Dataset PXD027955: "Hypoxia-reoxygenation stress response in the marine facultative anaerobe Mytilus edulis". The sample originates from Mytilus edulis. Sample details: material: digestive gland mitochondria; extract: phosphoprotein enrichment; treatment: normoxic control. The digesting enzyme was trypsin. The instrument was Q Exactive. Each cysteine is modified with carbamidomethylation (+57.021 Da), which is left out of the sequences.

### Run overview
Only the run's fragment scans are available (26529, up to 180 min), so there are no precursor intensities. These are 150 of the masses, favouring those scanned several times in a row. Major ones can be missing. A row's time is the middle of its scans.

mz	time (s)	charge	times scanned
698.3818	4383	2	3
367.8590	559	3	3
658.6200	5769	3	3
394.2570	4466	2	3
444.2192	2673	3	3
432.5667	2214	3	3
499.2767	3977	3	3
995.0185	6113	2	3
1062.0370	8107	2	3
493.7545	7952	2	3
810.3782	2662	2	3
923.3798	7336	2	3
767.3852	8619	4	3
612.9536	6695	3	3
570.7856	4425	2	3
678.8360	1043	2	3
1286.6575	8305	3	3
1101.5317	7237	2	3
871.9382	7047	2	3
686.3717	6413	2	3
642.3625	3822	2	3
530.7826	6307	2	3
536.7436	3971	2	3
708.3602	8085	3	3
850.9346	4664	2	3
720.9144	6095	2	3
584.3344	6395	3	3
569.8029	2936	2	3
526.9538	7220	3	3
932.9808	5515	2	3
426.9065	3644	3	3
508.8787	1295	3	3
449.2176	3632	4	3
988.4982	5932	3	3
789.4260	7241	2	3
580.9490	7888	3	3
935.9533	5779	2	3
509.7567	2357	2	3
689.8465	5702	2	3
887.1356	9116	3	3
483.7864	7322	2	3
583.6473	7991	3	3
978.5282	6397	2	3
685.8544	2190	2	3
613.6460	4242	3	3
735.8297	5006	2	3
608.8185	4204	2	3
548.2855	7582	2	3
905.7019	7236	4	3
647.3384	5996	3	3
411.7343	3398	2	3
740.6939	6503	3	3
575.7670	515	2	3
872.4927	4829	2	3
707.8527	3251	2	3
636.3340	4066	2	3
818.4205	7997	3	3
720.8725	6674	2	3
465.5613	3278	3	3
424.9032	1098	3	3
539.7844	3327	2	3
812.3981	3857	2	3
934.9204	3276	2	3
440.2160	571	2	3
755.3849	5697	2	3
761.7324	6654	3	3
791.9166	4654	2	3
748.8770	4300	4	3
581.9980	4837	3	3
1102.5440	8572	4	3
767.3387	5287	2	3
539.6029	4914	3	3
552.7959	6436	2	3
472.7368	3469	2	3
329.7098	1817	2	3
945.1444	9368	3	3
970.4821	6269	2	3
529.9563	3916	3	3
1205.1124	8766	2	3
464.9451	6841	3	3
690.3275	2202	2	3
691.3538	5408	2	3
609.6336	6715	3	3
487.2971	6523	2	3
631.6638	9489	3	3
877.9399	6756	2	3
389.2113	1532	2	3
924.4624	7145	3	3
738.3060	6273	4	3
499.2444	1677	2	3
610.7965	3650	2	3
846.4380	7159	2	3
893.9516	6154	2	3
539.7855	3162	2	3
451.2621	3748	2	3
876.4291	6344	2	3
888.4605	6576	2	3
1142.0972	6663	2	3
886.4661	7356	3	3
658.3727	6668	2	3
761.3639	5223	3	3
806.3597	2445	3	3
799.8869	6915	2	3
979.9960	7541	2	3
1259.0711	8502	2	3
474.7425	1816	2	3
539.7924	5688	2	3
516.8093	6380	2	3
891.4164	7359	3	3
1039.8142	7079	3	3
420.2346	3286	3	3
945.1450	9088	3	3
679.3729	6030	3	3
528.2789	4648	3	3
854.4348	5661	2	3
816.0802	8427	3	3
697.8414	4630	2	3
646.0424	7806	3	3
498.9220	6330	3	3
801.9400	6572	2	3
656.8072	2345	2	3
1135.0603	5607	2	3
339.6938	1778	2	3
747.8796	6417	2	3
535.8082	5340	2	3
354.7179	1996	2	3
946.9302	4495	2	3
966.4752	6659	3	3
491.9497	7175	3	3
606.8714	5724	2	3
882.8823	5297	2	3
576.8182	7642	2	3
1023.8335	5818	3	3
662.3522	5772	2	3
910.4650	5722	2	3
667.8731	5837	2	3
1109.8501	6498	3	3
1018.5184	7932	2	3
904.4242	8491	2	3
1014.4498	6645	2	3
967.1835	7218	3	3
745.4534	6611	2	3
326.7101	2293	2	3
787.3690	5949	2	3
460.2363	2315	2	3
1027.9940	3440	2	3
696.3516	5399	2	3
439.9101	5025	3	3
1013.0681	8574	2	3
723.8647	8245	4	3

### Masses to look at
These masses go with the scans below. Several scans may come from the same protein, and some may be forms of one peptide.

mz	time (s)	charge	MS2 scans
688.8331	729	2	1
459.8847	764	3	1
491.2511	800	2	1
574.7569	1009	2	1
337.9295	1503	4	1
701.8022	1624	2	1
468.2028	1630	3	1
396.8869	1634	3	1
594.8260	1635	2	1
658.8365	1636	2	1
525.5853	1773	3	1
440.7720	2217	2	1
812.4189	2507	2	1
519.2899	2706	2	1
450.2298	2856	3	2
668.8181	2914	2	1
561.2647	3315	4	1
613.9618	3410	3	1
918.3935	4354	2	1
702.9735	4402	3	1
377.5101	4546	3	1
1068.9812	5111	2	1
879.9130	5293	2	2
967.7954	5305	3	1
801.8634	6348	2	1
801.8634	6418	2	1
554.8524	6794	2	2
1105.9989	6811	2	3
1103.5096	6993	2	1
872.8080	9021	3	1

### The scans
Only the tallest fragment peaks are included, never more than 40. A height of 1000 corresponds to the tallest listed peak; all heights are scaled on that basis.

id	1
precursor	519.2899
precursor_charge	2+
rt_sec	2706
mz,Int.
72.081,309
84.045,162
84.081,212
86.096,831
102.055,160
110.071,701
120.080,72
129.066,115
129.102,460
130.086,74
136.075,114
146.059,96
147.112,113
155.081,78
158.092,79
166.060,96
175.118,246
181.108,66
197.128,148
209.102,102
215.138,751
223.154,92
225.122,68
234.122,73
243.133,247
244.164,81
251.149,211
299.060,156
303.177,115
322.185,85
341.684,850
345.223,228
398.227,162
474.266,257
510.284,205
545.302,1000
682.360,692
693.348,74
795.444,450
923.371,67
Annotation: 175.118 = y_1; 345.223 = y_3; 474.266 = y_4; 545.302 = y_5; 682.360 = y_6; 341.684 = y_6++; 795.444 = y_7; 398.227 = y_7++; 243.133 = b_2; 693.348 = b_6; 158.092 = y_1-NH3; 225.122 = b_2-H2O; 102.055 = a_1; 215.138 = a_2; 510.284 = precursor-H2O++; 181.108 = internal HA-CO; 209.102 = internal HA; 223.154 = internal LH-CO; 251.149 = internal LH; 322.185 = internal LHA; 84.045 = imm E-H2O; 86.096 = imm L/I; 110.071 = imm H
Candidate sequences:
  EILHAEGIR (prob. 99%)
Protein: SLC25A2_15 (MEDL_43792, A0A8S3TBP2)

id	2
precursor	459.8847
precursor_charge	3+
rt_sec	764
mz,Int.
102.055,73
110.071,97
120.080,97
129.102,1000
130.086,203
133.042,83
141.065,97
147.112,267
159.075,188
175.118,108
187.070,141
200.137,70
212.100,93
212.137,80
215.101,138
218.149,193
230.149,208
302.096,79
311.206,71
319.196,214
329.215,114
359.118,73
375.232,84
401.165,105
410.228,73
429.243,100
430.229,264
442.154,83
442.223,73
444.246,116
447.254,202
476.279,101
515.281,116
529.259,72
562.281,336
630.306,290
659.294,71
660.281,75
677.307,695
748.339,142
Annotation: 147.112 = y_1; 218.149 = y_2; 319.196 = y_3; 447.254 = y_4; 562.281 = y_5; 677.307 = y_6; 748.339 = y_7; 230.149 = b_2; 329.215 = b_3; 444.246 = b_4; 515.281 = b_5; 630.306 = b_6; 129.102 = y_1-H2O; 130.086 = y_1-NH3; 200.137 = y_2-H2O; 429.243 = y_4-H2O; 430.229 = y_4-NH3; 659.294 = y_6-H2O; 660.281 = y_6-NH3; 212.137 = b_2-H2O; 311.206 = b_3-H2O; 159.075 = internal DA-CO; 187.070 = internal DA; 215.101 = internal VD; 302.096 = internal DAD; 359.118 = internal N[+0.9840]DQ; 401.165 = internal VDAD
Candidate sequences:
  TKVDADAN[+0.9840]DQTAK (prob. 98%)
Protein: HSP90B (MEDL_30224, A0A8S3SEB5)

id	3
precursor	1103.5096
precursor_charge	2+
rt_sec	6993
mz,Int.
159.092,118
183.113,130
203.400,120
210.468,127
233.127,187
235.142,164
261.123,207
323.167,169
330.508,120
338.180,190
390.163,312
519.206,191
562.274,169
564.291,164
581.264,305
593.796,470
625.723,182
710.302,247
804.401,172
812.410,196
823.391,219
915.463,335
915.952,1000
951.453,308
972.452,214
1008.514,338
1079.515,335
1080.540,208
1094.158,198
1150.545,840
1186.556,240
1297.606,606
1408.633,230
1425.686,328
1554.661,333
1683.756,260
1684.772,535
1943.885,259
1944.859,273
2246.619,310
Annotation: 338.180 = y_2; 581.264 = y_4; 710.302 = y_5; 823.391 = y_6; 951.453 = y_7; 1079.515 = y_8; 1150.545 = y_9; 1297.606 = y_10; 1425.686 = y_11; 1683.756 = y_13; 1943.885 = y_15; 972.452 = y_15++; 1408.633 = y_11-NH3; 235.142 = a_2; 390.163 = internal PYE; 519.206 = internal PYEE
Candidate sequences:
  YVPYEEQFAQQIENEYR (prob. 99%)
Protein: SEC23-interacting protein,Phospholipase DDHD2 (MEDL_67739, A0A8S3VJI1)

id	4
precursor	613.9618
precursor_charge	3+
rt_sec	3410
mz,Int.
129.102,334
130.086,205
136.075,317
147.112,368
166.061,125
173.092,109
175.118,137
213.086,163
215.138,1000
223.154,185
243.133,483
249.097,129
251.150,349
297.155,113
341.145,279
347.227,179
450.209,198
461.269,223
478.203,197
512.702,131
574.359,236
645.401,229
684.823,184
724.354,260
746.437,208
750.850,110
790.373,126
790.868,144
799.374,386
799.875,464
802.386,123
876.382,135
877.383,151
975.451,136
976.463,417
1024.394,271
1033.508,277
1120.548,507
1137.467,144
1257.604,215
Annotation: 147.112 = y_1; 347.227 = y_3; 461.269 = y_4; 574.359 = y_5; 645.401 = y_6; 746.437 = y_7; 1033.508 = y_10; 1120.548 = y_11; 1257.604 = y_12; 750.850 = y_14++; 799.374 = y_15++; 243.133 = b_2; 129.102 = y_1-H2O; 130.086 = y_1-NH3; 684.823 = y_13-NH3++; 790.373 = y_15-H2O++; 790.868 = y_15-NH3++; 215.138 = a_2; 173.092 = internal TA; 213.086 = internal PD; 341.145 = internal PDQ; 478.203 = internal PDQH; 799.875 = y_15++ iso1
Candidate sequences:
  IEPDQHSGDDTALNSIK (prob. 99%)
Protein: Vitelline membrane outer layer protein 1 (MEDL_54373, A0A8S3U8P9)

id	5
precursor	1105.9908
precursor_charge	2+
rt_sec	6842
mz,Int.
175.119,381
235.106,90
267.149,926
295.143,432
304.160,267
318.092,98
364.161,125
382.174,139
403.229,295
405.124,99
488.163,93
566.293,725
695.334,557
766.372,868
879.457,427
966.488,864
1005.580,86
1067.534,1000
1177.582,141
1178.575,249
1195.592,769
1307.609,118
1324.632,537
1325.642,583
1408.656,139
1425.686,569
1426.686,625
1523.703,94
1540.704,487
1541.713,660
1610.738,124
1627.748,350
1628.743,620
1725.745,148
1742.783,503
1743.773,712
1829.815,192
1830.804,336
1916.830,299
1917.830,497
Annotation: 175.119 = y_1; 304.160 = y_2; 403.229 = y_3; 566.293 = y_4; 695.334 = y_5; 766.372 = y_6; 879.457 = y_7; 966.488 = y_8; 1067.534 = y_9; 1195.592 = y_10; 1324.632 = y_11; 1425.686 = y_12; 1540.704 = y_13; 1627.748 = y_14; 1742.783 = y_15; 1829.815 = y_16; 1916.830 = y_17; 295.143 = b_2; 382.174 = b_3; 1177.582 = y_10-H2O; 1178.575 = y_10-NH3; 1307.609 = y_11-NH3; 1408.656 = y_12-NH3; 1725.745 = y_15-NH3; 364.161 = b_3-H2O; 267.149 = a_2; 235.106 = internal FS; 318.092 = internal N[+0.9840]SD; 405.124 = internal SN[+0.9840]SD; 1325.642 = y_11 iso1; 1426.686 = y_12 iso1; 1541.713 = y_13 iso1; 1628.743 = y_14 iso1; 1743.773 = y_15 iso1; 1830.804 = y_16 iso1; 1917.830 = y_17 iso1
Candidate sequences:
  FFSSN[+0.9840]SDTEQTSLAEYVER (prob. 95%)
Protein: HSP90B (MEDL_30224, A0A8S3SEB5)

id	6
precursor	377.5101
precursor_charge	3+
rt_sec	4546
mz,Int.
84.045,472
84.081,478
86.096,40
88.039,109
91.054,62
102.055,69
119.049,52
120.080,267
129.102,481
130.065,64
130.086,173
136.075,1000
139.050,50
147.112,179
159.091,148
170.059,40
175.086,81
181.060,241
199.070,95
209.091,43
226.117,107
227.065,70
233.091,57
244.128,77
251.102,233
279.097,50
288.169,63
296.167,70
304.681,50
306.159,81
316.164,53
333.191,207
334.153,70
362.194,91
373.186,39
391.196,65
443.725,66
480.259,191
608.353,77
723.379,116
Annotation: 147.112 = y_1; 333.191 = y_2; 480.259 = y_3; 608.353 = y_4; 304.681 = y_4++; 723.379 = y_5; 362.194 = y_5++; 443.725 = y_6++; 129.102 = y_1-H2O; 130.086 = y_1-NH3; 316.164 = y_2-NH3; 296.167 = y_4-NH3++; 227.065 = b_2-H2O; 102.055 = a_1; 244.128 = internal DK; 251.102 = internal DY-CO; 279.097 = internal DY; 306.159 = internal FW-CO; 334.153 = internal FW; 391.196 = internal DKF; 84.045 = imm E-H2O; 84.081 = imm K-NH3; 88.039 = imm D; 120.080 = imm F; 136.075 = imm Y; 159.091 = imm W
Candidate sequences:
  EDYDKFWK (prob. 99%)
Protein: HSP90B (MEDL_30224, A0A8S3SEB5)

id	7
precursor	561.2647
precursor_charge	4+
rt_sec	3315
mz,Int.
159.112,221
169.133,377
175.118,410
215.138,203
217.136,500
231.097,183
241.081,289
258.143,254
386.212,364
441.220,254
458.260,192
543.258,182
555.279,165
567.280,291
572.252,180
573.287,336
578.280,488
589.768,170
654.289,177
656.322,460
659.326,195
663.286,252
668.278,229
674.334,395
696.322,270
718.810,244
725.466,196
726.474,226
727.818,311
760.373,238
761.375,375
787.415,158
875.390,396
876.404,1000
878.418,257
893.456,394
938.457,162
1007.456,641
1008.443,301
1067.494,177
Annotation: 175.118 = y_1; 441.220 = y_3; 578.280 = y_4; 668.278 = y_10-NH3++
Candidate sequences:
  FQTTIGEIQQQM[+15.9949]QDHHER (prob. 60%)
  anything else (prob. 40%)
Protein: Beta-taxilin,Alpha-taxilin,Gamma-taxilin (MEDL_14072, A0A8S3QV05), if the peptide is right

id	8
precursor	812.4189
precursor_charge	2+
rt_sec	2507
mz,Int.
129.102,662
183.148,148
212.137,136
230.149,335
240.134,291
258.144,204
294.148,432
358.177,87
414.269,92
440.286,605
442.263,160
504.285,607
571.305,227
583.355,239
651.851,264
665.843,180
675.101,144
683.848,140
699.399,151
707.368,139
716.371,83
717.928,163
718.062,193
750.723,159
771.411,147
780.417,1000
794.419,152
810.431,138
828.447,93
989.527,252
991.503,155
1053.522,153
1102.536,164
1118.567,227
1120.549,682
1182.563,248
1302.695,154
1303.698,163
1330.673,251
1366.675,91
Annotation: 294.148 = y_2; 504.285 = y_4; 1053.522 = y_8; 1182.563 = y_9; 1366.675 = y_11; 683.848 = y_11++; 258.144 = b_2; 442.263 = b_4; 571.305 = b_5; 699.399 = b_6; 828.447 = b_7; 991.503 = b_8; 1120.549 = b_9; 1330.673 = b_11; 665.843 = b_11++; 129.102 = y_1-H2O; 440.286 = y_4-CH4SO; 989.527 = y_8-CH4SO; 1118.567 = y_9-CH4SO; 651.851 = y_11-CH4SO++; 240.134 = b_2-H2O; 810.431 = b_7-H2O; 1102.536 = b_9-H2O; 230.149 = a_2; 414.269 = a_4; 780.417 = precursor-CH4SO++; 358.177 = internal PLM[+15.9949]
Candidate sequences:
  KEALEKEYEPLM[+15.9949]K (prob. 99%)
Protein: HSP90B (MEDL_30224, A0A8S3SEB5)

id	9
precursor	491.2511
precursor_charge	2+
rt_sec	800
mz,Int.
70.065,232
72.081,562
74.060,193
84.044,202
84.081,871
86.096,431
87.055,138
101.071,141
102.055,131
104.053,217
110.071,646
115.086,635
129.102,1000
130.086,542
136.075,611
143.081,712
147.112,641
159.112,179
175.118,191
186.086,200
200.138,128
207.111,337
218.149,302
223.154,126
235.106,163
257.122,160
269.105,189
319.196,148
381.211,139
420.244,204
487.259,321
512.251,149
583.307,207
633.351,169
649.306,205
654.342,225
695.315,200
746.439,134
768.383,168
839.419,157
Annotation: 147.112 = y_1; 695.315 = y_7; 129.102 = y_1-H2O; 130.086 = y_1-NH3; 159.112 = a_2; 72.081 = imm V; 74.060 = imm T; 84.044 = imm E-H2O; 84.081 = imm K-NH3; 102.055 = imm E
Candidate sequences:
  VSVTSSEGSK with an M+1 precursor (prob. 45%)
  anything else (prob. 55%)
Protein: DTNBP1 (MEDL_19126, A0A8S3R964), if the peptide is right

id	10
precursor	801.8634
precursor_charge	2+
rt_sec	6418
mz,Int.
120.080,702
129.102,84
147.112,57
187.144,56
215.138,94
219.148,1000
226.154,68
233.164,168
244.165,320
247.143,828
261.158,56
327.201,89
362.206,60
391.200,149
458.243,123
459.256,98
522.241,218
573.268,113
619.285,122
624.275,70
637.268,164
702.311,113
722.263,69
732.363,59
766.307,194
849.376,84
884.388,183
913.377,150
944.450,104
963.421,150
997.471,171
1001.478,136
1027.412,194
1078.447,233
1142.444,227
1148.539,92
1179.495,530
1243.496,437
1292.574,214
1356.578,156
Annotation: 147.112 = y_1; 244.165 = y_2; 391.200 = y_3; 522.241 = y_4; 637.268 = y_5; 766.307 = y_6; 913.377 = y_7; 1027.412 = y_8; 1142.444 = y_9; 1243.496 = y_10; 1356.578 = y_11; 247.143 = b_2; 129.102 = y_1-H2O; 226.154 = y_2-H2O; 327.201 = y_3-CH4SO; 458.243 = y_4-CH4SO; 573.268 = y_5-CH4SO; 702.311 = y_6-CH4SO; 849.376 = y_7-CH4SO; 963.421 = y_8-CH4SO; 1078.447 = y_9-CH4SO; 1179.495 = y_10-CH4SO; 1292.574 = y_11-CH4SO; 219.148 = a_2; 187.144 = internal IT-CO; 215.138 = internal IT; 233.164 = internal FI-CO; 261.158 = internal FI; 362.206 = internal FIT; 120.080 = imm F
Candidate sequences:
  VFITDNFEDMM[+15.9949]PK (prob. 95%)
Protein: HSP90B (MEDL_30224, A0A8S3SEB5)

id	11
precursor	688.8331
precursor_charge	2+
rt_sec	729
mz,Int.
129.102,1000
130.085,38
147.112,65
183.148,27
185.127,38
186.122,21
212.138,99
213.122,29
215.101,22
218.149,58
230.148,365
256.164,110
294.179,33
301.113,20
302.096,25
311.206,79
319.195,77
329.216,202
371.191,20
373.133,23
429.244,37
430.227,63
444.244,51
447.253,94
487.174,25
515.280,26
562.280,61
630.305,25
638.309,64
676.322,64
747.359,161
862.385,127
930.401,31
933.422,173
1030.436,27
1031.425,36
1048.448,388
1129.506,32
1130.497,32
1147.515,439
Against scan 2, the neutral mass is about 0.98 Da lighter. The peaks in common include that scan's b_4, b_5, b_6, y_1, y_2, y_3, y_4 and y_5. Shifted by that mass: scan 2's y_6 to 676.322, y_7 to 747.359.
Annotation: 147.112 = y_1; 218.149 = y_2; 319.195 = y_3; 447.253 = y_4; 562.280 = y_5; 676.322 = y_6; 747.359 = y_7; 862.385 = y_8; 933.422 = y_9; 1048.448 = y_10; 1147.515 = y_11; 638.309 = y_12++; 230.148 = b_2; 329.216 = b_3; 444.244 = b_4; 515.280 = b_5; 630.305 = b_6; 129.102 = y_1-H2O; 130.085 = y_1-NH3; 429.244 = y_4-H2O; 430.227 = y_4-NH3; 1030.436 = y_10-H2O; 1031.425 = y_10-NH3; 1129.506 = y_11-H2O; 1130.497 = y_11-NH3; 212.138 = b_2-H2O; 213.122 = b_2-NH3; 311.206 = b_3-H2O; 215.101 = internal VD; 301.113 = internal DAN; 302.096 = internal DAD; 373.133 = internal DADA
Candidate sequences:
  TKVDADANDQTAK (prob. 99%)
Protein: HSP90B (MEDL_30224, A0A8S3SEB5)

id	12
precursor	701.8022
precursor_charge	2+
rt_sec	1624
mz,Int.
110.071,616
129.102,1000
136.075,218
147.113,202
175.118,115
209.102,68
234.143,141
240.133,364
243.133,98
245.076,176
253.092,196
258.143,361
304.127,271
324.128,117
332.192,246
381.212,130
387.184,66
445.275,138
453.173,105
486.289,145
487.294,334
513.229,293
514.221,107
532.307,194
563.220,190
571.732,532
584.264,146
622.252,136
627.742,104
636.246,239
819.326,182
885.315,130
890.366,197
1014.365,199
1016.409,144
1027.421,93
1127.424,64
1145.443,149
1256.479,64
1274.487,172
Annotation: 513.229 = y_4; 584.264 = y_5; 1016.409 = y_9; 1145.443 = y_10; 1274.487 = y_11; 258.143 = b_2; 387.184 = b_3; 819.326 = b_7; 890.366 = b_8; 1027.421 = b_9; 514.221 = b_9++; 571.732 = b_10++; 636.246 = b_11++; 243.133 = y_2-H2O; 1127.424 = y_10-H2O; 1256.479 = y_11-H2O; 240.133 = b_2-H2O; 563.220 = b_10-NH3++; 627.742 = b_11-NH3++; 209.102 = internal AH; 245.076 = internal ED; 253.092 = internal HD; 324.128 = internal DAH; 110.071 = imm H
Candidate sequences:
  KEESTEDAHDEL (prob. 99%)
Protein: HSP90B (MEDL_30224, A0A8S3SEB5)

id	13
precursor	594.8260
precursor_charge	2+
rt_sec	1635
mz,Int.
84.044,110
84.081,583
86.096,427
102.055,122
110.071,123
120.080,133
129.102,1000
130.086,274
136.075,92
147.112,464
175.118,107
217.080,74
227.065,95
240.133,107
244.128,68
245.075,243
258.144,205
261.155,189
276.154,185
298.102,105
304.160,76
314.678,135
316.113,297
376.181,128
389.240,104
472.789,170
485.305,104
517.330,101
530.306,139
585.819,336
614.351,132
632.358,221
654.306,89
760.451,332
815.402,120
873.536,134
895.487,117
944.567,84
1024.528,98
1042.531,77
Annotation: 147.112 = y_1; 276.154 = y_2; 389.240 = y_3; 517.330 = y_4; 632.358 = y_5; 760.451 = y_6; 873.536 = y_7; 944.567 = y_8; 472.789 = y_8++; 530.306 = y_9++; 245.075 = b_2; 316.113 = b_3; 1042.531 = b_9; 129.102 = y_1-H2O; 130.086 = y_1-NH3; 258.144 = y_2-H2O; 614.351 = y_5-H2O; 227.065 = b_2-H2O; 298.102 = b_3-H2O; 654.306 = b_6-H2O; 895.487 = b_8-H2O; 1024.528 = b_9-H2O; 102.055 = a_1; 217.080 = a_2; 585.819 = precursor-H2O++; 244.128 = internal KD; 485.305 = internal LKDK; 84.044 = imm E-H2O; 84.081 = imm K-NH3; 86.096 = imm L/I
Candidate sequences:
  EDALKDKIEK (prob. 99%)
Protein: HSP90B (MEDL_30224, A0A8S3SEB5)

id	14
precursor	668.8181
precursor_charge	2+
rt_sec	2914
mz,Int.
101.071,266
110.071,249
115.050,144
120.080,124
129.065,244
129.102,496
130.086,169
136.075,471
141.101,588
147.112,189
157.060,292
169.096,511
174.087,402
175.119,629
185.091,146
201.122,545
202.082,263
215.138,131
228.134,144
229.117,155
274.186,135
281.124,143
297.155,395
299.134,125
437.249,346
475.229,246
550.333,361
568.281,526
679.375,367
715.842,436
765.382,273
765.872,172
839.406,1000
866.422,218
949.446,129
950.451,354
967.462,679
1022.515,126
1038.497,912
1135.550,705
Annotation: no ion series assigned
Candidate sequences: no reliable match

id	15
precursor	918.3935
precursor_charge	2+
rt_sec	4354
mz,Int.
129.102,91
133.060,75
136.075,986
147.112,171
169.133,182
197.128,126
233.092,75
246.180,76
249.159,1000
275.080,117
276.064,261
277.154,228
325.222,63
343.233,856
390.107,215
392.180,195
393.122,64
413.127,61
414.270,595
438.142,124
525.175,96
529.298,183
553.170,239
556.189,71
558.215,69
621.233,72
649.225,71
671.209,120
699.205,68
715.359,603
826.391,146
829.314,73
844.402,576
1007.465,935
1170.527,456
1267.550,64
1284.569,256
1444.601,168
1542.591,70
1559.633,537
Annotation: 147.112 = y_1; 246.180 = y_2; 343.233 = y_3; 414.270 = y_4; 529.298 = y_5; 715.359 = y_7; 844.402 = y_8; 1007.465 = y_9; 1170.527 = y_10; 1284.569 = y_11; 1444.601 = y_12; 1559.633 = y_13; 277.154 = b_2; 392.180 = b_3; 829.314 = b_6; 129.102 = y_1-H2O; 325.222 = y_3-H2O; 826.391 = y_8-H2O; 1267.550 = y_11-NH3; 1542.591 = y_13-NH3; 649.225 = b_5-NH3; 249.159 = a_2; 169.133 = internal PV-CO; 197.128 = internal PV; 275.080 = internal CN; 276.064 = internal DC; 390.107 = internal DCN; 438.142 = internal CNY; 553.170 = internal DCNY; 136.075 = imm Y
Candidate sequences:
  YIDCNYYEGEDAPVK (prob. 99%)
Protein: NADH dehydrogenase [ubiquinone] 1 beta subcomplex subunit 10 (MEDL_31146, A0A8S3SAQ3)

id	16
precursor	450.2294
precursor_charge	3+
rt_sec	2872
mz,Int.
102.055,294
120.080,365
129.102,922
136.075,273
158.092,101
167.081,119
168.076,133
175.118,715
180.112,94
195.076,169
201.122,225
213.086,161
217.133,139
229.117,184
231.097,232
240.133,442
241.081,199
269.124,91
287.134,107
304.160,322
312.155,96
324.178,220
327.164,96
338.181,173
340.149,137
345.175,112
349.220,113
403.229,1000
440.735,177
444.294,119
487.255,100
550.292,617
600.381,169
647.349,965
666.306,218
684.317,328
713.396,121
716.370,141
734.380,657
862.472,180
Annotation: 175.118 = y_1; 304.160 = y_2; 403.229 = y_3; 550.292 = y_4; 647.349 = y_5; 324.178 = y_5++; 734.380 = y_6; 862.472 = y_7; 158.092 = y_1-NH3; 287.134 = y_2-NH3; 716.370 = y_6-H2O; 487.255 = y_8-H2O++; 241.081 = b_2-H2O; 340.149 = b_3-H2O; 684.317 = b_6-H2O; 102.055 = a_1; 231.097 = a_2; 201.122 = internal EV-CO; 229.117 = internal EV; 327.164 = internal EKS-H2O; 345.175 = internal EKS; 120.080 = imm F
Candidate sequences:
  EEVEKSPFVER (prob. 99%)
Protein: HSP90B (MEDL_30224, A0A8S3SEB5)

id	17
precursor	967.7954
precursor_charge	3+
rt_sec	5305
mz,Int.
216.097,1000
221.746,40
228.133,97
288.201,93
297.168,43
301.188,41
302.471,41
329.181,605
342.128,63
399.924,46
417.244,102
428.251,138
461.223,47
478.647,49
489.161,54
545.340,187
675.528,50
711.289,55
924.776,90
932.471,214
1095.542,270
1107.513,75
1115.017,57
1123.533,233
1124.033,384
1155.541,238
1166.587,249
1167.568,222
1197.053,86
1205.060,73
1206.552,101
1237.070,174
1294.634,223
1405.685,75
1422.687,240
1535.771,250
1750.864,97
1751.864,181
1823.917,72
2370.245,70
Annotation: 288.201 = y_2; 417.244 = y_3; 545.340 = y_4; 932.471 = y_8; 1095.542 = y_9; 1166.587 = y_10; 1294.634 = y_11; 1422.687 = y_12; 1535.771 = y_13; 1750.864 = y_15; 1155.541 = y_20++; 1237.070 = y_21++; 216.097 = b_2; 329.181 = b_3; 428.251 = b_4; 1405.685 = y_12-NH3; 1123.533 = y_20-CH4SO++; 1205.060 = y_21-CH4SO++; 301.188 = a_3; 228.133 = internal NI; 342.128 = internal PDE; 489.161 = internal PDEM[+15.9949]; 1124.033 = y_20-CH4SO++ iso1; 1751.864 = y_15 iso1
Candidate sequences:
  TNIVYPDEM[+15.9949]ASQLQQAYNASDKEIR with an M+1 precursor (prob. 98%)
Protein: RDH16 (MEDL_20250, A0A8S3RD90)

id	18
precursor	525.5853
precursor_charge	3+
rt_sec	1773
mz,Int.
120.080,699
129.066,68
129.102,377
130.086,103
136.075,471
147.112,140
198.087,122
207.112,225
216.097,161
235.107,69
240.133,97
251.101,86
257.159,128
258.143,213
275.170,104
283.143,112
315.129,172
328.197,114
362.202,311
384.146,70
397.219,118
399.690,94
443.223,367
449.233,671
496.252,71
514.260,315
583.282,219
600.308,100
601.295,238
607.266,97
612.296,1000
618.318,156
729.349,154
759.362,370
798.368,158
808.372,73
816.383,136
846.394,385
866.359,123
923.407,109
Annotation: 147.112 = y_1; 275.170 = y_2; 362.202 = y_3; 449.233 = y_4; 612.296 = y_5; 759.362 = y_6; 846.394 = y_7; 328.197 = b_3; 443.223 = b_4; 514.260 = b_5; 601.295 = b_6; 729.349 = b_7; 816.383 = b_8; 129.102 = y_1-H2O; 130.086 = y_1-NH3; 257.159 = y_2-H2O; 258.143 = y_2-NH3; 496.252 = b_5-H2O; 583.282 = b_6-H2O; 798.368 = b_8-H2O; 399.690 = b_8-H2O++; 198.087 = internal SQ-H2O; 207.112 = internal SF-CO; 216.097 = internal SQ; 235.107 = internal SF; 251.101 = internal YS; 315.129 = internal AQD; 120.080 = imm F; 136.075 = imm Y
Candidate sequences:
  KAQDASQSFYSSQK (prob. 99%)
Protein: HSP90B (MEDL_30224, A0A8S3SEB5)

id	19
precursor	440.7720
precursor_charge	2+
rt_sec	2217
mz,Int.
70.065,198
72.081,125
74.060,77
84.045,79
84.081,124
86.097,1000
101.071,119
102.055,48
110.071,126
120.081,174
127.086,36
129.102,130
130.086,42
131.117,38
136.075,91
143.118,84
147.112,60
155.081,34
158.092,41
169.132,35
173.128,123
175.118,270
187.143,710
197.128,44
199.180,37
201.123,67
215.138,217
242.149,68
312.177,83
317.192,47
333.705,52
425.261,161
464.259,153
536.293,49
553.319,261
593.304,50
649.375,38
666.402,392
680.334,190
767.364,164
Annotation: 175.118 = y_1; 312.177 = y_2; 425.261 = y_3; 553.319 = y_4; 666.402 = y_5; 333.705 = y_5++; 215.138 = b_2; 158.092 = y_1-NH3; 536.293 = y_4-NH3; 649.375 = y_5-NH3; 197.128 = b_2-H2O; 74.060 = a_1; 187.143 = a_2; 242.149 = internal LQ; 84.045 = imm Q-NH3; 86.097 = imm L/I; 101.071 = imm Q; 110.071 = imm H
Candidate sequences:
  TLLQIHR (prob. 99%)
Protein: SLC25A2_15 (MEDL_43792, A0A8S3TBP2)

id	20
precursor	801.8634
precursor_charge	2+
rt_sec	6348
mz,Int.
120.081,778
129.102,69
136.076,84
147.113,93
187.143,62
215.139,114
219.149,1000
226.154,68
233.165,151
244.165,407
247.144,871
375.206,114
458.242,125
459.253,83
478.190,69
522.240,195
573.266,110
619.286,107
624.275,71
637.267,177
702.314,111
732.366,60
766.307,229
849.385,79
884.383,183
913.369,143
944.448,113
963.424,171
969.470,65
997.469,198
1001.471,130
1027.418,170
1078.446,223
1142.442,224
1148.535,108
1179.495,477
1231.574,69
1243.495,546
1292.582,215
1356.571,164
Same precursor as scan 10. A modification may sit on another residue here, which would move the fragments between the two sites. Shared peaks include scan 10's y_4, y_5, y_6, y_7, y_8, y_9, y_10 and y_11.
Annotation: 147.113 = y_1; 244.165 = y_2; 375.206 = y_3; 522.240 = y_4; 637.267 = y_5; 766.307 = y_6; 913.369 = y_7; 1027.418 = y_8; 1142.442 = y_9; 1243.495 = y_10; 1356.571 = y_11; 247.144 = b_2; 129.102 = y_1-H2O; 226.154 = y_2-H2O; 458.242 = y_4-CH4SO; 573.266 = y_5-CH4SO; 702.314 = y_6-CH4SO; 963.424 = y_8-CH4SO; 1078.446 = y_9-CH4SO; 1179.495 = y_10-CH4SO; 1292.582 = y_11-CH4SO; 219.149 = a_2; 187.143 = internal IT-CO; 215.139 = internal IT; 478.190 = internal TDNF; 120.081 = imm F
Candidate sequences:
  VFITDNFEDM[+15.9949]MPK (prob. 95%)
  VFITDNFEDMM[+15.9949]PK (prob. 5%)
The peaks do not settle the modification site.
Protein: HSP90B (MEDL_30224, A0A8S3SEB5)
Looks chimeric with: NLHGDSPYLIM[+15.9949]FGPDICGPGTK (3+), giving 459.253 = y_5; 619.286 = y_6; 624.275 = b_6; 732.366 = y_7; 884.383 = b_8; 944.448 = y_9; 997.469 = b_9; 1001.471 = y_10; 1148.535 = y_11

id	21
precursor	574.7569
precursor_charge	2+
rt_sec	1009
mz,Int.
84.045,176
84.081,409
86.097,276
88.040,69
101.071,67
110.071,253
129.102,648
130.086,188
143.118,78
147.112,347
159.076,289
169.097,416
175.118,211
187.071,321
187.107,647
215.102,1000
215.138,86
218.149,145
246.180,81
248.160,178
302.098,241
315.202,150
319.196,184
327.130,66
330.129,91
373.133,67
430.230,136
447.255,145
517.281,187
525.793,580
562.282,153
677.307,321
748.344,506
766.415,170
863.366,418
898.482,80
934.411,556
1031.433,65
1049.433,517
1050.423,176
Compared with scan 2, the neutral mass is about 229.13 Da lighter. Recurring here: scan 2's y_1, y_2, y_3, y_4, y_5, y_6 and y_7.
Annotation: 147.112 = y_1; 218.149 = y_2; 319.196 = y_3; 447.255 = y_4; 562.282 = y_5; 677.307 = y_6; 748.344 = y_7; 863.366 = y_8; 934.411 = y_9; 1049.433 = y_10; 215.102 = b_2; 129.102 = y_1-H2O; 130.086 = y_1-NH3; 430.230 = y_4-NH3; 1031.433 = y_10-H2O; 187.107 = a_2; 159.076 = internal DA-CO; 187.071 = internal DA; 302.098 = internal DAD; 373.133 = internal DADA; 84.045 = imm Q-NH3; 84.081 = imm K-NH3; 88.040 = imm D; 101.071 = imm Q
Candidate sequences:
  VDADAN[+0.9840]DQTAK (prob. 99%)
Protein: HSP90B (MEDL_30224, A0A8S3SEB5)

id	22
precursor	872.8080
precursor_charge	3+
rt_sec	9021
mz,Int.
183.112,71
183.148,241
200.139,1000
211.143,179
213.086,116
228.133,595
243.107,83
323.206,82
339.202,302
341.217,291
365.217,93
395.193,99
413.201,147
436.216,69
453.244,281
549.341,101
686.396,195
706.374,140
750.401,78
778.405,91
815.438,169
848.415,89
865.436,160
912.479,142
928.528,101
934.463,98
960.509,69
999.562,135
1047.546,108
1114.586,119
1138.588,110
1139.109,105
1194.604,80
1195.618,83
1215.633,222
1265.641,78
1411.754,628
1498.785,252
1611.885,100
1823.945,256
Annotation: 365.217 = y_3; 183.112 = y_3++; 549.341 = y_5; 686.396 = y_6; 815.438 = y_7; 928.528 = y_8; 999.562 = y_9; 1114.586 = y_10; 1215.633 = y_11; 1411.754 = y_13; 706.374 = y_13++; 1498.785 = y_14; 1823.945 = y_17; 912.479 = y_17++; 1138.588 = y_21++; 228.133 = b_2; 341.217 = b_3; 323.206 = b_3-H2O; 200.139 = a_2; 183.148 = internal LP-CO; 211.143 = internal LP; 213.086 = internal PD; 243.107 = internal QN; 339.202 = internal PIQ; 413.201 = internal PDLS; 453.244 = internal PIQN
Candidate sequences:
  NILPIQNPDLSPVTDAIEHALFAK (prob. 99%)
Protein: RDH16 (MEDL_20250, A0A8S3RD90)

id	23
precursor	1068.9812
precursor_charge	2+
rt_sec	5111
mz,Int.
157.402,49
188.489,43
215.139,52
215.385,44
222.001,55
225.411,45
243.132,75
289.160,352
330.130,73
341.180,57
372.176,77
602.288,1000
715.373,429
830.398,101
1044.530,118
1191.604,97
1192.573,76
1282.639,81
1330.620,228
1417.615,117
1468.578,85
Annotation: 289.160 = y_3; 602.288 = y_6; 715.373 = y_7; 830.398 = y_8; 1044.530 = y_10; 1330.620 = y_13; 243.132 = b_2; 372.176 = b_3; 215.139 = a_2; 330.130 = internal EEA
Candidate sequences:
  LEEAYNSGNDTIDIPTDGGR (prob. 90%)
Protein: SEC23-interacting protein,Phospholipase DDHD2 (MEDL_67739, A0A8S3VJI1)

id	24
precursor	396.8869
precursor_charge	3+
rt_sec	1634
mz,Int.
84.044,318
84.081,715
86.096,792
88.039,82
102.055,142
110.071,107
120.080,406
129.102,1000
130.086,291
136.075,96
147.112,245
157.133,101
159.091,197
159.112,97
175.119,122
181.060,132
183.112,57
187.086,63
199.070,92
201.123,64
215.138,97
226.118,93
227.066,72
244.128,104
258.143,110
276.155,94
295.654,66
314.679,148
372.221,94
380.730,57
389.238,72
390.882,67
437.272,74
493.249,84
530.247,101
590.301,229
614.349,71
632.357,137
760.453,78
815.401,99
Same neutral mass as scan 13, in a different charge state and at about the same time. The peaks in common include that scan's y_1, y_2, y_3, y_5 and y_6.
Annotation: 147.112 = y_1; 276.155 = y_2; 389.238 = y_3; 632.357 = y_5; 760.453 = y_6; 380.730 = y_6++; 437.272 = y_7++; 129.102 = y_1-H2O; 130.086 = y_1-NH3; 258.143 = y_2-H2O; 614.349 = y_5-H2O; 372.221 = y_6-NH3++; 227.066 = b_2-H2O; 102.055 = a_1; 390.882 = precursor-H2O+++; 84.044 = imm E-H2O; 84.081 = imm K-NH3; 86.096 = imm L/I; 88.039 = imm D
Candidate sequences:
  EDALKDKIEK (prob. 99%)
Protein: HSP90B (MEDL_30224, A0A8S3SEB5)

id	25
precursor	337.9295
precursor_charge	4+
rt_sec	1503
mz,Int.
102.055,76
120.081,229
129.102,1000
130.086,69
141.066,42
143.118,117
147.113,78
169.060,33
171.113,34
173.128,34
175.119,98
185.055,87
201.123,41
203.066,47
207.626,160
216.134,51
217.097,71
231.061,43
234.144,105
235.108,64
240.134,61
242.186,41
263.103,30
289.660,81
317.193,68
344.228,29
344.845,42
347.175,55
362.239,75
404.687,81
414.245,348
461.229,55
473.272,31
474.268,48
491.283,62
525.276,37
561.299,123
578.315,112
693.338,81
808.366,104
Annotation: 147.113 = y_1; 234.144 = y_2; 362.239 = y_3; 491.283 = y_4; 578.315 = y_5; 289.660 = y_5++; 693.338 = y_6; 347.175 = y_6++; 808.366 = y_7; 404.687 = y_7++; 461.229 = y_8++; 525.276 = y_9++; 129.102 = y_1-H2O; 130.086 = y_1-NH3; 216.134 = y_2-H2O; 344.228 = y_3-H2O; 473.272 = y_4-H2O; 169.060 = b_2-H2O; 102.055 = a_1
Candidate sequences:
  EGLKLDDSEKSK (prob. 99%)
Protein: HSP90B (MEDL_30224, A0A8S3SEB5)

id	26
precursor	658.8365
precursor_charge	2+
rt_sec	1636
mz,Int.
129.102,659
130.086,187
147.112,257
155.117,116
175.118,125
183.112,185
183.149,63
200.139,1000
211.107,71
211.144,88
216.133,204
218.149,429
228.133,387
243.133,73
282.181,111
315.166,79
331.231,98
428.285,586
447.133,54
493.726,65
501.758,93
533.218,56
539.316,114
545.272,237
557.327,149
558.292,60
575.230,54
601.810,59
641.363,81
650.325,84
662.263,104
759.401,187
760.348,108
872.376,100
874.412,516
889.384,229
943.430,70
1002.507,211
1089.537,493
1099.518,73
Annotation: 147.112 = y_1; 218.149 = y_2; 331.231 = y_3; 428.285 = y_4; 557.327 = y_5; 874.412 = y_8; 1002.507 = y_9; 501.758 = y_9++; 1089.537 = y_10; 545.272 = y_10++; 601.810 = y_11++; 228.133 = b_2; 315.166 = b_3; 558.292 = b_5; 760.348 = b_7; 889.384 = b_8; 493.726 = b_9++; 1099.518 = b_10; 129.102 = y_1-H2O; 130.086 = y_1-NH3; 539.316 = y_5-H2O; 211.107 = b_2-NH3; 200.139 = a_2; 650.325 = precursor-NH3++; 183.149 = internal PL-CO; 211.144 = internal PL; 216.133 = internal SK; 282.181 = internal PLA; 447.133 = internal DSDE
Candidate sequences:
  NLSKDSDEPLAK (prob. 99%)
Protein: HSP90B (MEDL_30224, A0A8S3SEB5)

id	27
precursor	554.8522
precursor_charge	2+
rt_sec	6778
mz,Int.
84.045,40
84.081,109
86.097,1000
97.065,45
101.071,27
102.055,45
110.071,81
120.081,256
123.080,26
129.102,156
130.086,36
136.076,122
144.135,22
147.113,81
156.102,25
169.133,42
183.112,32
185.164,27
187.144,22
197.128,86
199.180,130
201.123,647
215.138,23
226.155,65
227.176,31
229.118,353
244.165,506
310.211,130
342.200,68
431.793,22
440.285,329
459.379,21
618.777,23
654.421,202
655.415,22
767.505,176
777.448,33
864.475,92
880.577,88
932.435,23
Annotation: no ion series assigned
Candidate sequences: no peptide assigned

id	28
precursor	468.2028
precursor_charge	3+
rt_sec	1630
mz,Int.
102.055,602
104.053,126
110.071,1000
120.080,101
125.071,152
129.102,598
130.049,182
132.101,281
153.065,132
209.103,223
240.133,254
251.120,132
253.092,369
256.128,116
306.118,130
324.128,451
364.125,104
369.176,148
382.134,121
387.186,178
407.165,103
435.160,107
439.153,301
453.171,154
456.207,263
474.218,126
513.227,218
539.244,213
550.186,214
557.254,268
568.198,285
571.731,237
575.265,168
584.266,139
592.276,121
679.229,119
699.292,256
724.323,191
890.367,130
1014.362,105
The same neutral mass as scan 12, in a different charge state and at about the same time. Shared peaks include that scan's b_3, b_8, b_10++, y_4 and y_5.
Annotation: 132.101 = y_1; 513.227 = y_4; 584.266 = y_5; 699.292 = y_6; 387.186 = b_3; 474.218 = b_4; 575.265 = b_5; 890.367 = b_8; 571.731 = b_10++; 240.133 = b_2-H2O; 369.176 = b_3-H2O; 456.207 = b_4-H2O; 557.254 = b_5-H2O; 209.103 = internal AH; 253.092 = internal HD; 324.128 = internal DAH; 364.125 = internal HDE-H2O; 382.134 = internal HDE; 439.153 = internal DAHD; 453.171 = internal EDAH; 102.055 = imm E; 110.071 = imm H
Candidate sequences:
  KEESTEDAHDEL (prob. 99%)
Protein: HSP90B (MEDL_30224, A0A8S3SEB5)

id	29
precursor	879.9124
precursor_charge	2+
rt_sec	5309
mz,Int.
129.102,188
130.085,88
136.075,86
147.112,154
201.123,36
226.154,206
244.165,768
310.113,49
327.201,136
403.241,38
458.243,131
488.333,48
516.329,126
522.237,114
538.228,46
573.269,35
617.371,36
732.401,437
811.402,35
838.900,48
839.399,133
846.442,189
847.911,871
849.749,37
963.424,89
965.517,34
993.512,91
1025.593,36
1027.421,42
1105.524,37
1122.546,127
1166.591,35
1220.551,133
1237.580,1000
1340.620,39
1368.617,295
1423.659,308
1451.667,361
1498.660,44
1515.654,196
Relative to scan 10, this peptide measures about 156.10 Da heavier. Shared peaks include scan 10's y_1, y_2, y_4 and y_8. Moved by the same mass: that scan's b_2 to 403.241 (b_3 here).
Annotation: 147.112 = y_1; 244.165 = y_2; 522.237 = y_4; 1027.421 = y_8; 403.241 = b_3; 516.329 = b_4; 617.371 = b_5; 732.401 = b_6; 846.442 = b_7; 993.512 = b_8; 1122.546 = b_9; 1237.580 = b_10; 1368.617 = b_11; 1515.654 = b_12; 129.102 = y_1-H2O; 130.085 = y_1-NH3; 226.154 = y_2-H2O; 327.201 = y_3-CH4SO; 458.243 = y_4-CH4SO; 573.269 = y_5-CH4SO; 963.424 = y_8-CH4SO; 1105.524 = b_9-NH3; 1220.551 = b_10-NH3; 488.333 = a_4; 965.517 = a_8; 1340.620 = a_11; 847.911 = precursor-CH4SO++
Candidate sequences:
  RVFITDNFEDMM[+15.9949]PK (prob. 95%)
Protein: HSP90B (MEDL_30224, A0A8S3SEB5)

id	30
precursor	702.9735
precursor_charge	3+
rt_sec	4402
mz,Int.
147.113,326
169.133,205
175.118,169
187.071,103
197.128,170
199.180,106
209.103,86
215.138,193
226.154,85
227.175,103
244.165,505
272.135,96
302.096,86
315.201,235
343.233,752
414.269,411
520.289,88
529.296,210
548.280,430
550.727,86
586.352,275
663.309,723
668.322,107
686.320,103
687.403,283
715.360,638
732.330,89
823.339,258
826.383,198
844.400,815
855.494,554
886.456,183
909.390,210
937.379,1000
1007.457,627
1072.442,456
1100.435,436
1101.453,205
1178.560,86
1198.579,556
Against scan 15, this peptide measures about 271.13 Da heavier. The peaks in common include scan 15's y_1, y_3, y_4, y_5, y_7, y_8 and y_9. Shifted by that mass: that scan's b_2 to 548.280 (b_4 here), b_3 to 663.309 (b_5 here), b_6 to 1100.435 (b_8 here).
Annotation: 147.113 = y_1; 343.233 = y_3; 414.269 = y_4; 529.296 = y_5; 715.360 = y_7; 844.400 = y_8; 1007.457 = y_9; 272.135 = b_2; 548.280 = b_4; 663.309 = b_5; 823.339 = b_6; 937.379 = b_7; 1100.435 = b_8; 550.727 = b_8++; 826.383 = y_8-H2O; 909.390 = y_15-H2O++; 520.289 = a_4; 1072.442 = a_8; 169.133 = internal PV-CO; 187.071 = internal EG; 197.128 = internal PV; 302.096 = internal GED
Candidate sequences:
  DRYIDCNYYEGEDAPVK (prob. 98%)
Protein: NADH dehydrogenase [ubiquinone] 1 beta subcomplex subunit 10 (MEDL_31146, A0A8S3SAQ3)

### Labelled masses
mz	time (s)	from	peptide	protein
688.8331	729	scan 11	TKVDADANDQTAK	HSP90B (A0A8S3SEB5)
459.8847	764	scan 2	TKVDADAN[+0.9840]DQTAK	HSP90B (A0A8S3SEB5)
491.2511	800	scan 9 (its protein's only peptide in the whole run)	VSVTSSEGSK with an M+1 precursor (only a guess)	DTNBP1 (A0A8S3R964), if the peptide is right (rests on one peptide)
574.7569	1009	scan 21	VDADAN[+0.9840]DQTAK	HSP90B (A0A8S3SEB5)
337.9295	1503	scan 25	EGLKLDDSEKSK	HSP90B (A0A8S3SEB5)
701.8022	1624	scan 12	KEESTEDAHDEL	HSP90B (A0A8S3SEB5)
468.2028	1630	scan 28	KEESTEDAHDEL	HSP90B (A0A8S3SEB5)
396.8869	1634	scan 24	EDALKDKIEK	HSP90B (A0A8S3SEB5)
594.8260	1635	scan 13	EDALKDKIEK	HSP90B (A0A8S3SEB5)
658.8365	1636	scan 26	NLSKDSDEPLAK	HSP90B (A0A8S3SEB5)
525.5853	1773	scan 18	KAQDASQSFYSSQK	HSP90B (A0A8S3SEB5)
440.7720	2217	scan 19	TLLQIHR	SLC25A2_15 (A0A8S3TBP2)
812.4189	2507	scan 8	KEALEKEYEPLM[+15.9949]K	HSP90B (A0A8S3SEB5)
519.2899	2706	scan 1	EILHAEGIR	SLC25A2_15 (A0A8S3TBP2)
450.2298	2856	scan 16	EEVEKSPFVER	HSP90B (A0A8S3SEB5)
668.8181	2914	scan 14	unknown	-
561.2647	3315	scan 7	FQTTIGEIQQQM[+15.9949]QDHHER (uncertain)	Beta-taxilin,Alpha-taxilin,Gamma-taxilin (A0A8S3QV05), if the peptide is right
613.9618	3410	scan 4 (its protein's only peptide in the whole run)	IEPDQHSGDDTALNSIK	Vitelline membrane outer layer protein 1 (A0A8S3U8P9) (rests on one peptide)
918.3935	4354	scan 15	YIDCNYYEGEDAPVK	NADH dehydrogenase [ubiquinone] 1 beta subcomplex subunit 10 (A0A8S3SAQ3)
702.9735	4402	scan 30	DRYIDCNYYEGEDAPVK	NADH dehydrogenase [ubiquinone] 1 beta subcomplex subunit 10 (A0A8S3SAQ3)
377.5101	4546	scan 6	EDYDKFWK	HSP90B (A0A8S3SEB5)
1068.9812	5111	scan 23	LEEAYNSGNDTIDIPTDGGR	SEC23-interacting protein,Phospholipase DDHD2 (A0A8S3VJI1)
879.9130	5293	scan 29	RVFITDNFEDMM[+15.9949]PK	HSP90B (A0A8S3SEB5)
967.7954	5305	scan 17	TNIVYPDEM[+15.9949]ASQLQQAYNASDKEIR with an M+1 precursor	RDH16 (A0A8S3RD90)
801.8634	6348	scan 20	VFITDNFEDM[+15.9949]MPK (site uncertain)	HSP90B (A0A8S3SEB5)
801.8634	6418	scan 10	VFITDNFEDMM[+15.9949]PK	HSP90B (A0A8S3SEB5)
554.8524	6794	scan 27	unknown	-
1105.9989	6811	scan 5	FFSSN[+0.9840]SDTEQTSLAEYVER	HSP90B (A0A8S3SEB5)
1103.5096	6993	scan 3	YVPYEEQFAQQIENEYR	SEC23-interacting protein,Phospholipase DDHD2 (A0A8S3VJI1)
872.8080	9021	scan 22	NILPIQNPDLSPVTDAIEHALFAK	RDH16 (A0A8S3RD90)

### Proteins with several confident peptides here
- Scans 1 and 19: 2 peptides of SLC25A2_15 (MEDL_43792, A0A8S3TBP2). These scans cover residues 192-200 and 287-293 of its 337 residues.
- Scans 2, 5, 6, 8, 10, 11, 12, 13, 16, 18, 20, 21, 24, 25, 26, 28 and 29: 13 peptides of HSP90B (MEDL_30224, A0A8S3SEB5). These scans cover residues 26-37, 79-92, 142-149, 175-193, 210-220, 257-268, 271-283, 287-296, 332-345, 362-374 and 419-430 of its 430 residues.
- Scans 3 and 23: 2 peptides of SEC23-interacting protein,Phospholipase DDHD2 (MEDL_67739, A0A8S3VJI1). These scans cover residues 316-335 and 373-389 of its 745 residues.
- Scans 15 and 30: 2 peptides of NADH dehydrogenase [ubiquinone] 1 beta subcomplex subunit 10 (MEDL_31146, A0A8S3SAQ3). These scans cover residues 89-105 of its 155 residues.
- Scans 17 and 22: 2 peptides of RDH16 (MEDL_20250, A0A8S3RD90). These scans cover residues 212-236 and 253-276 of its 316 residues.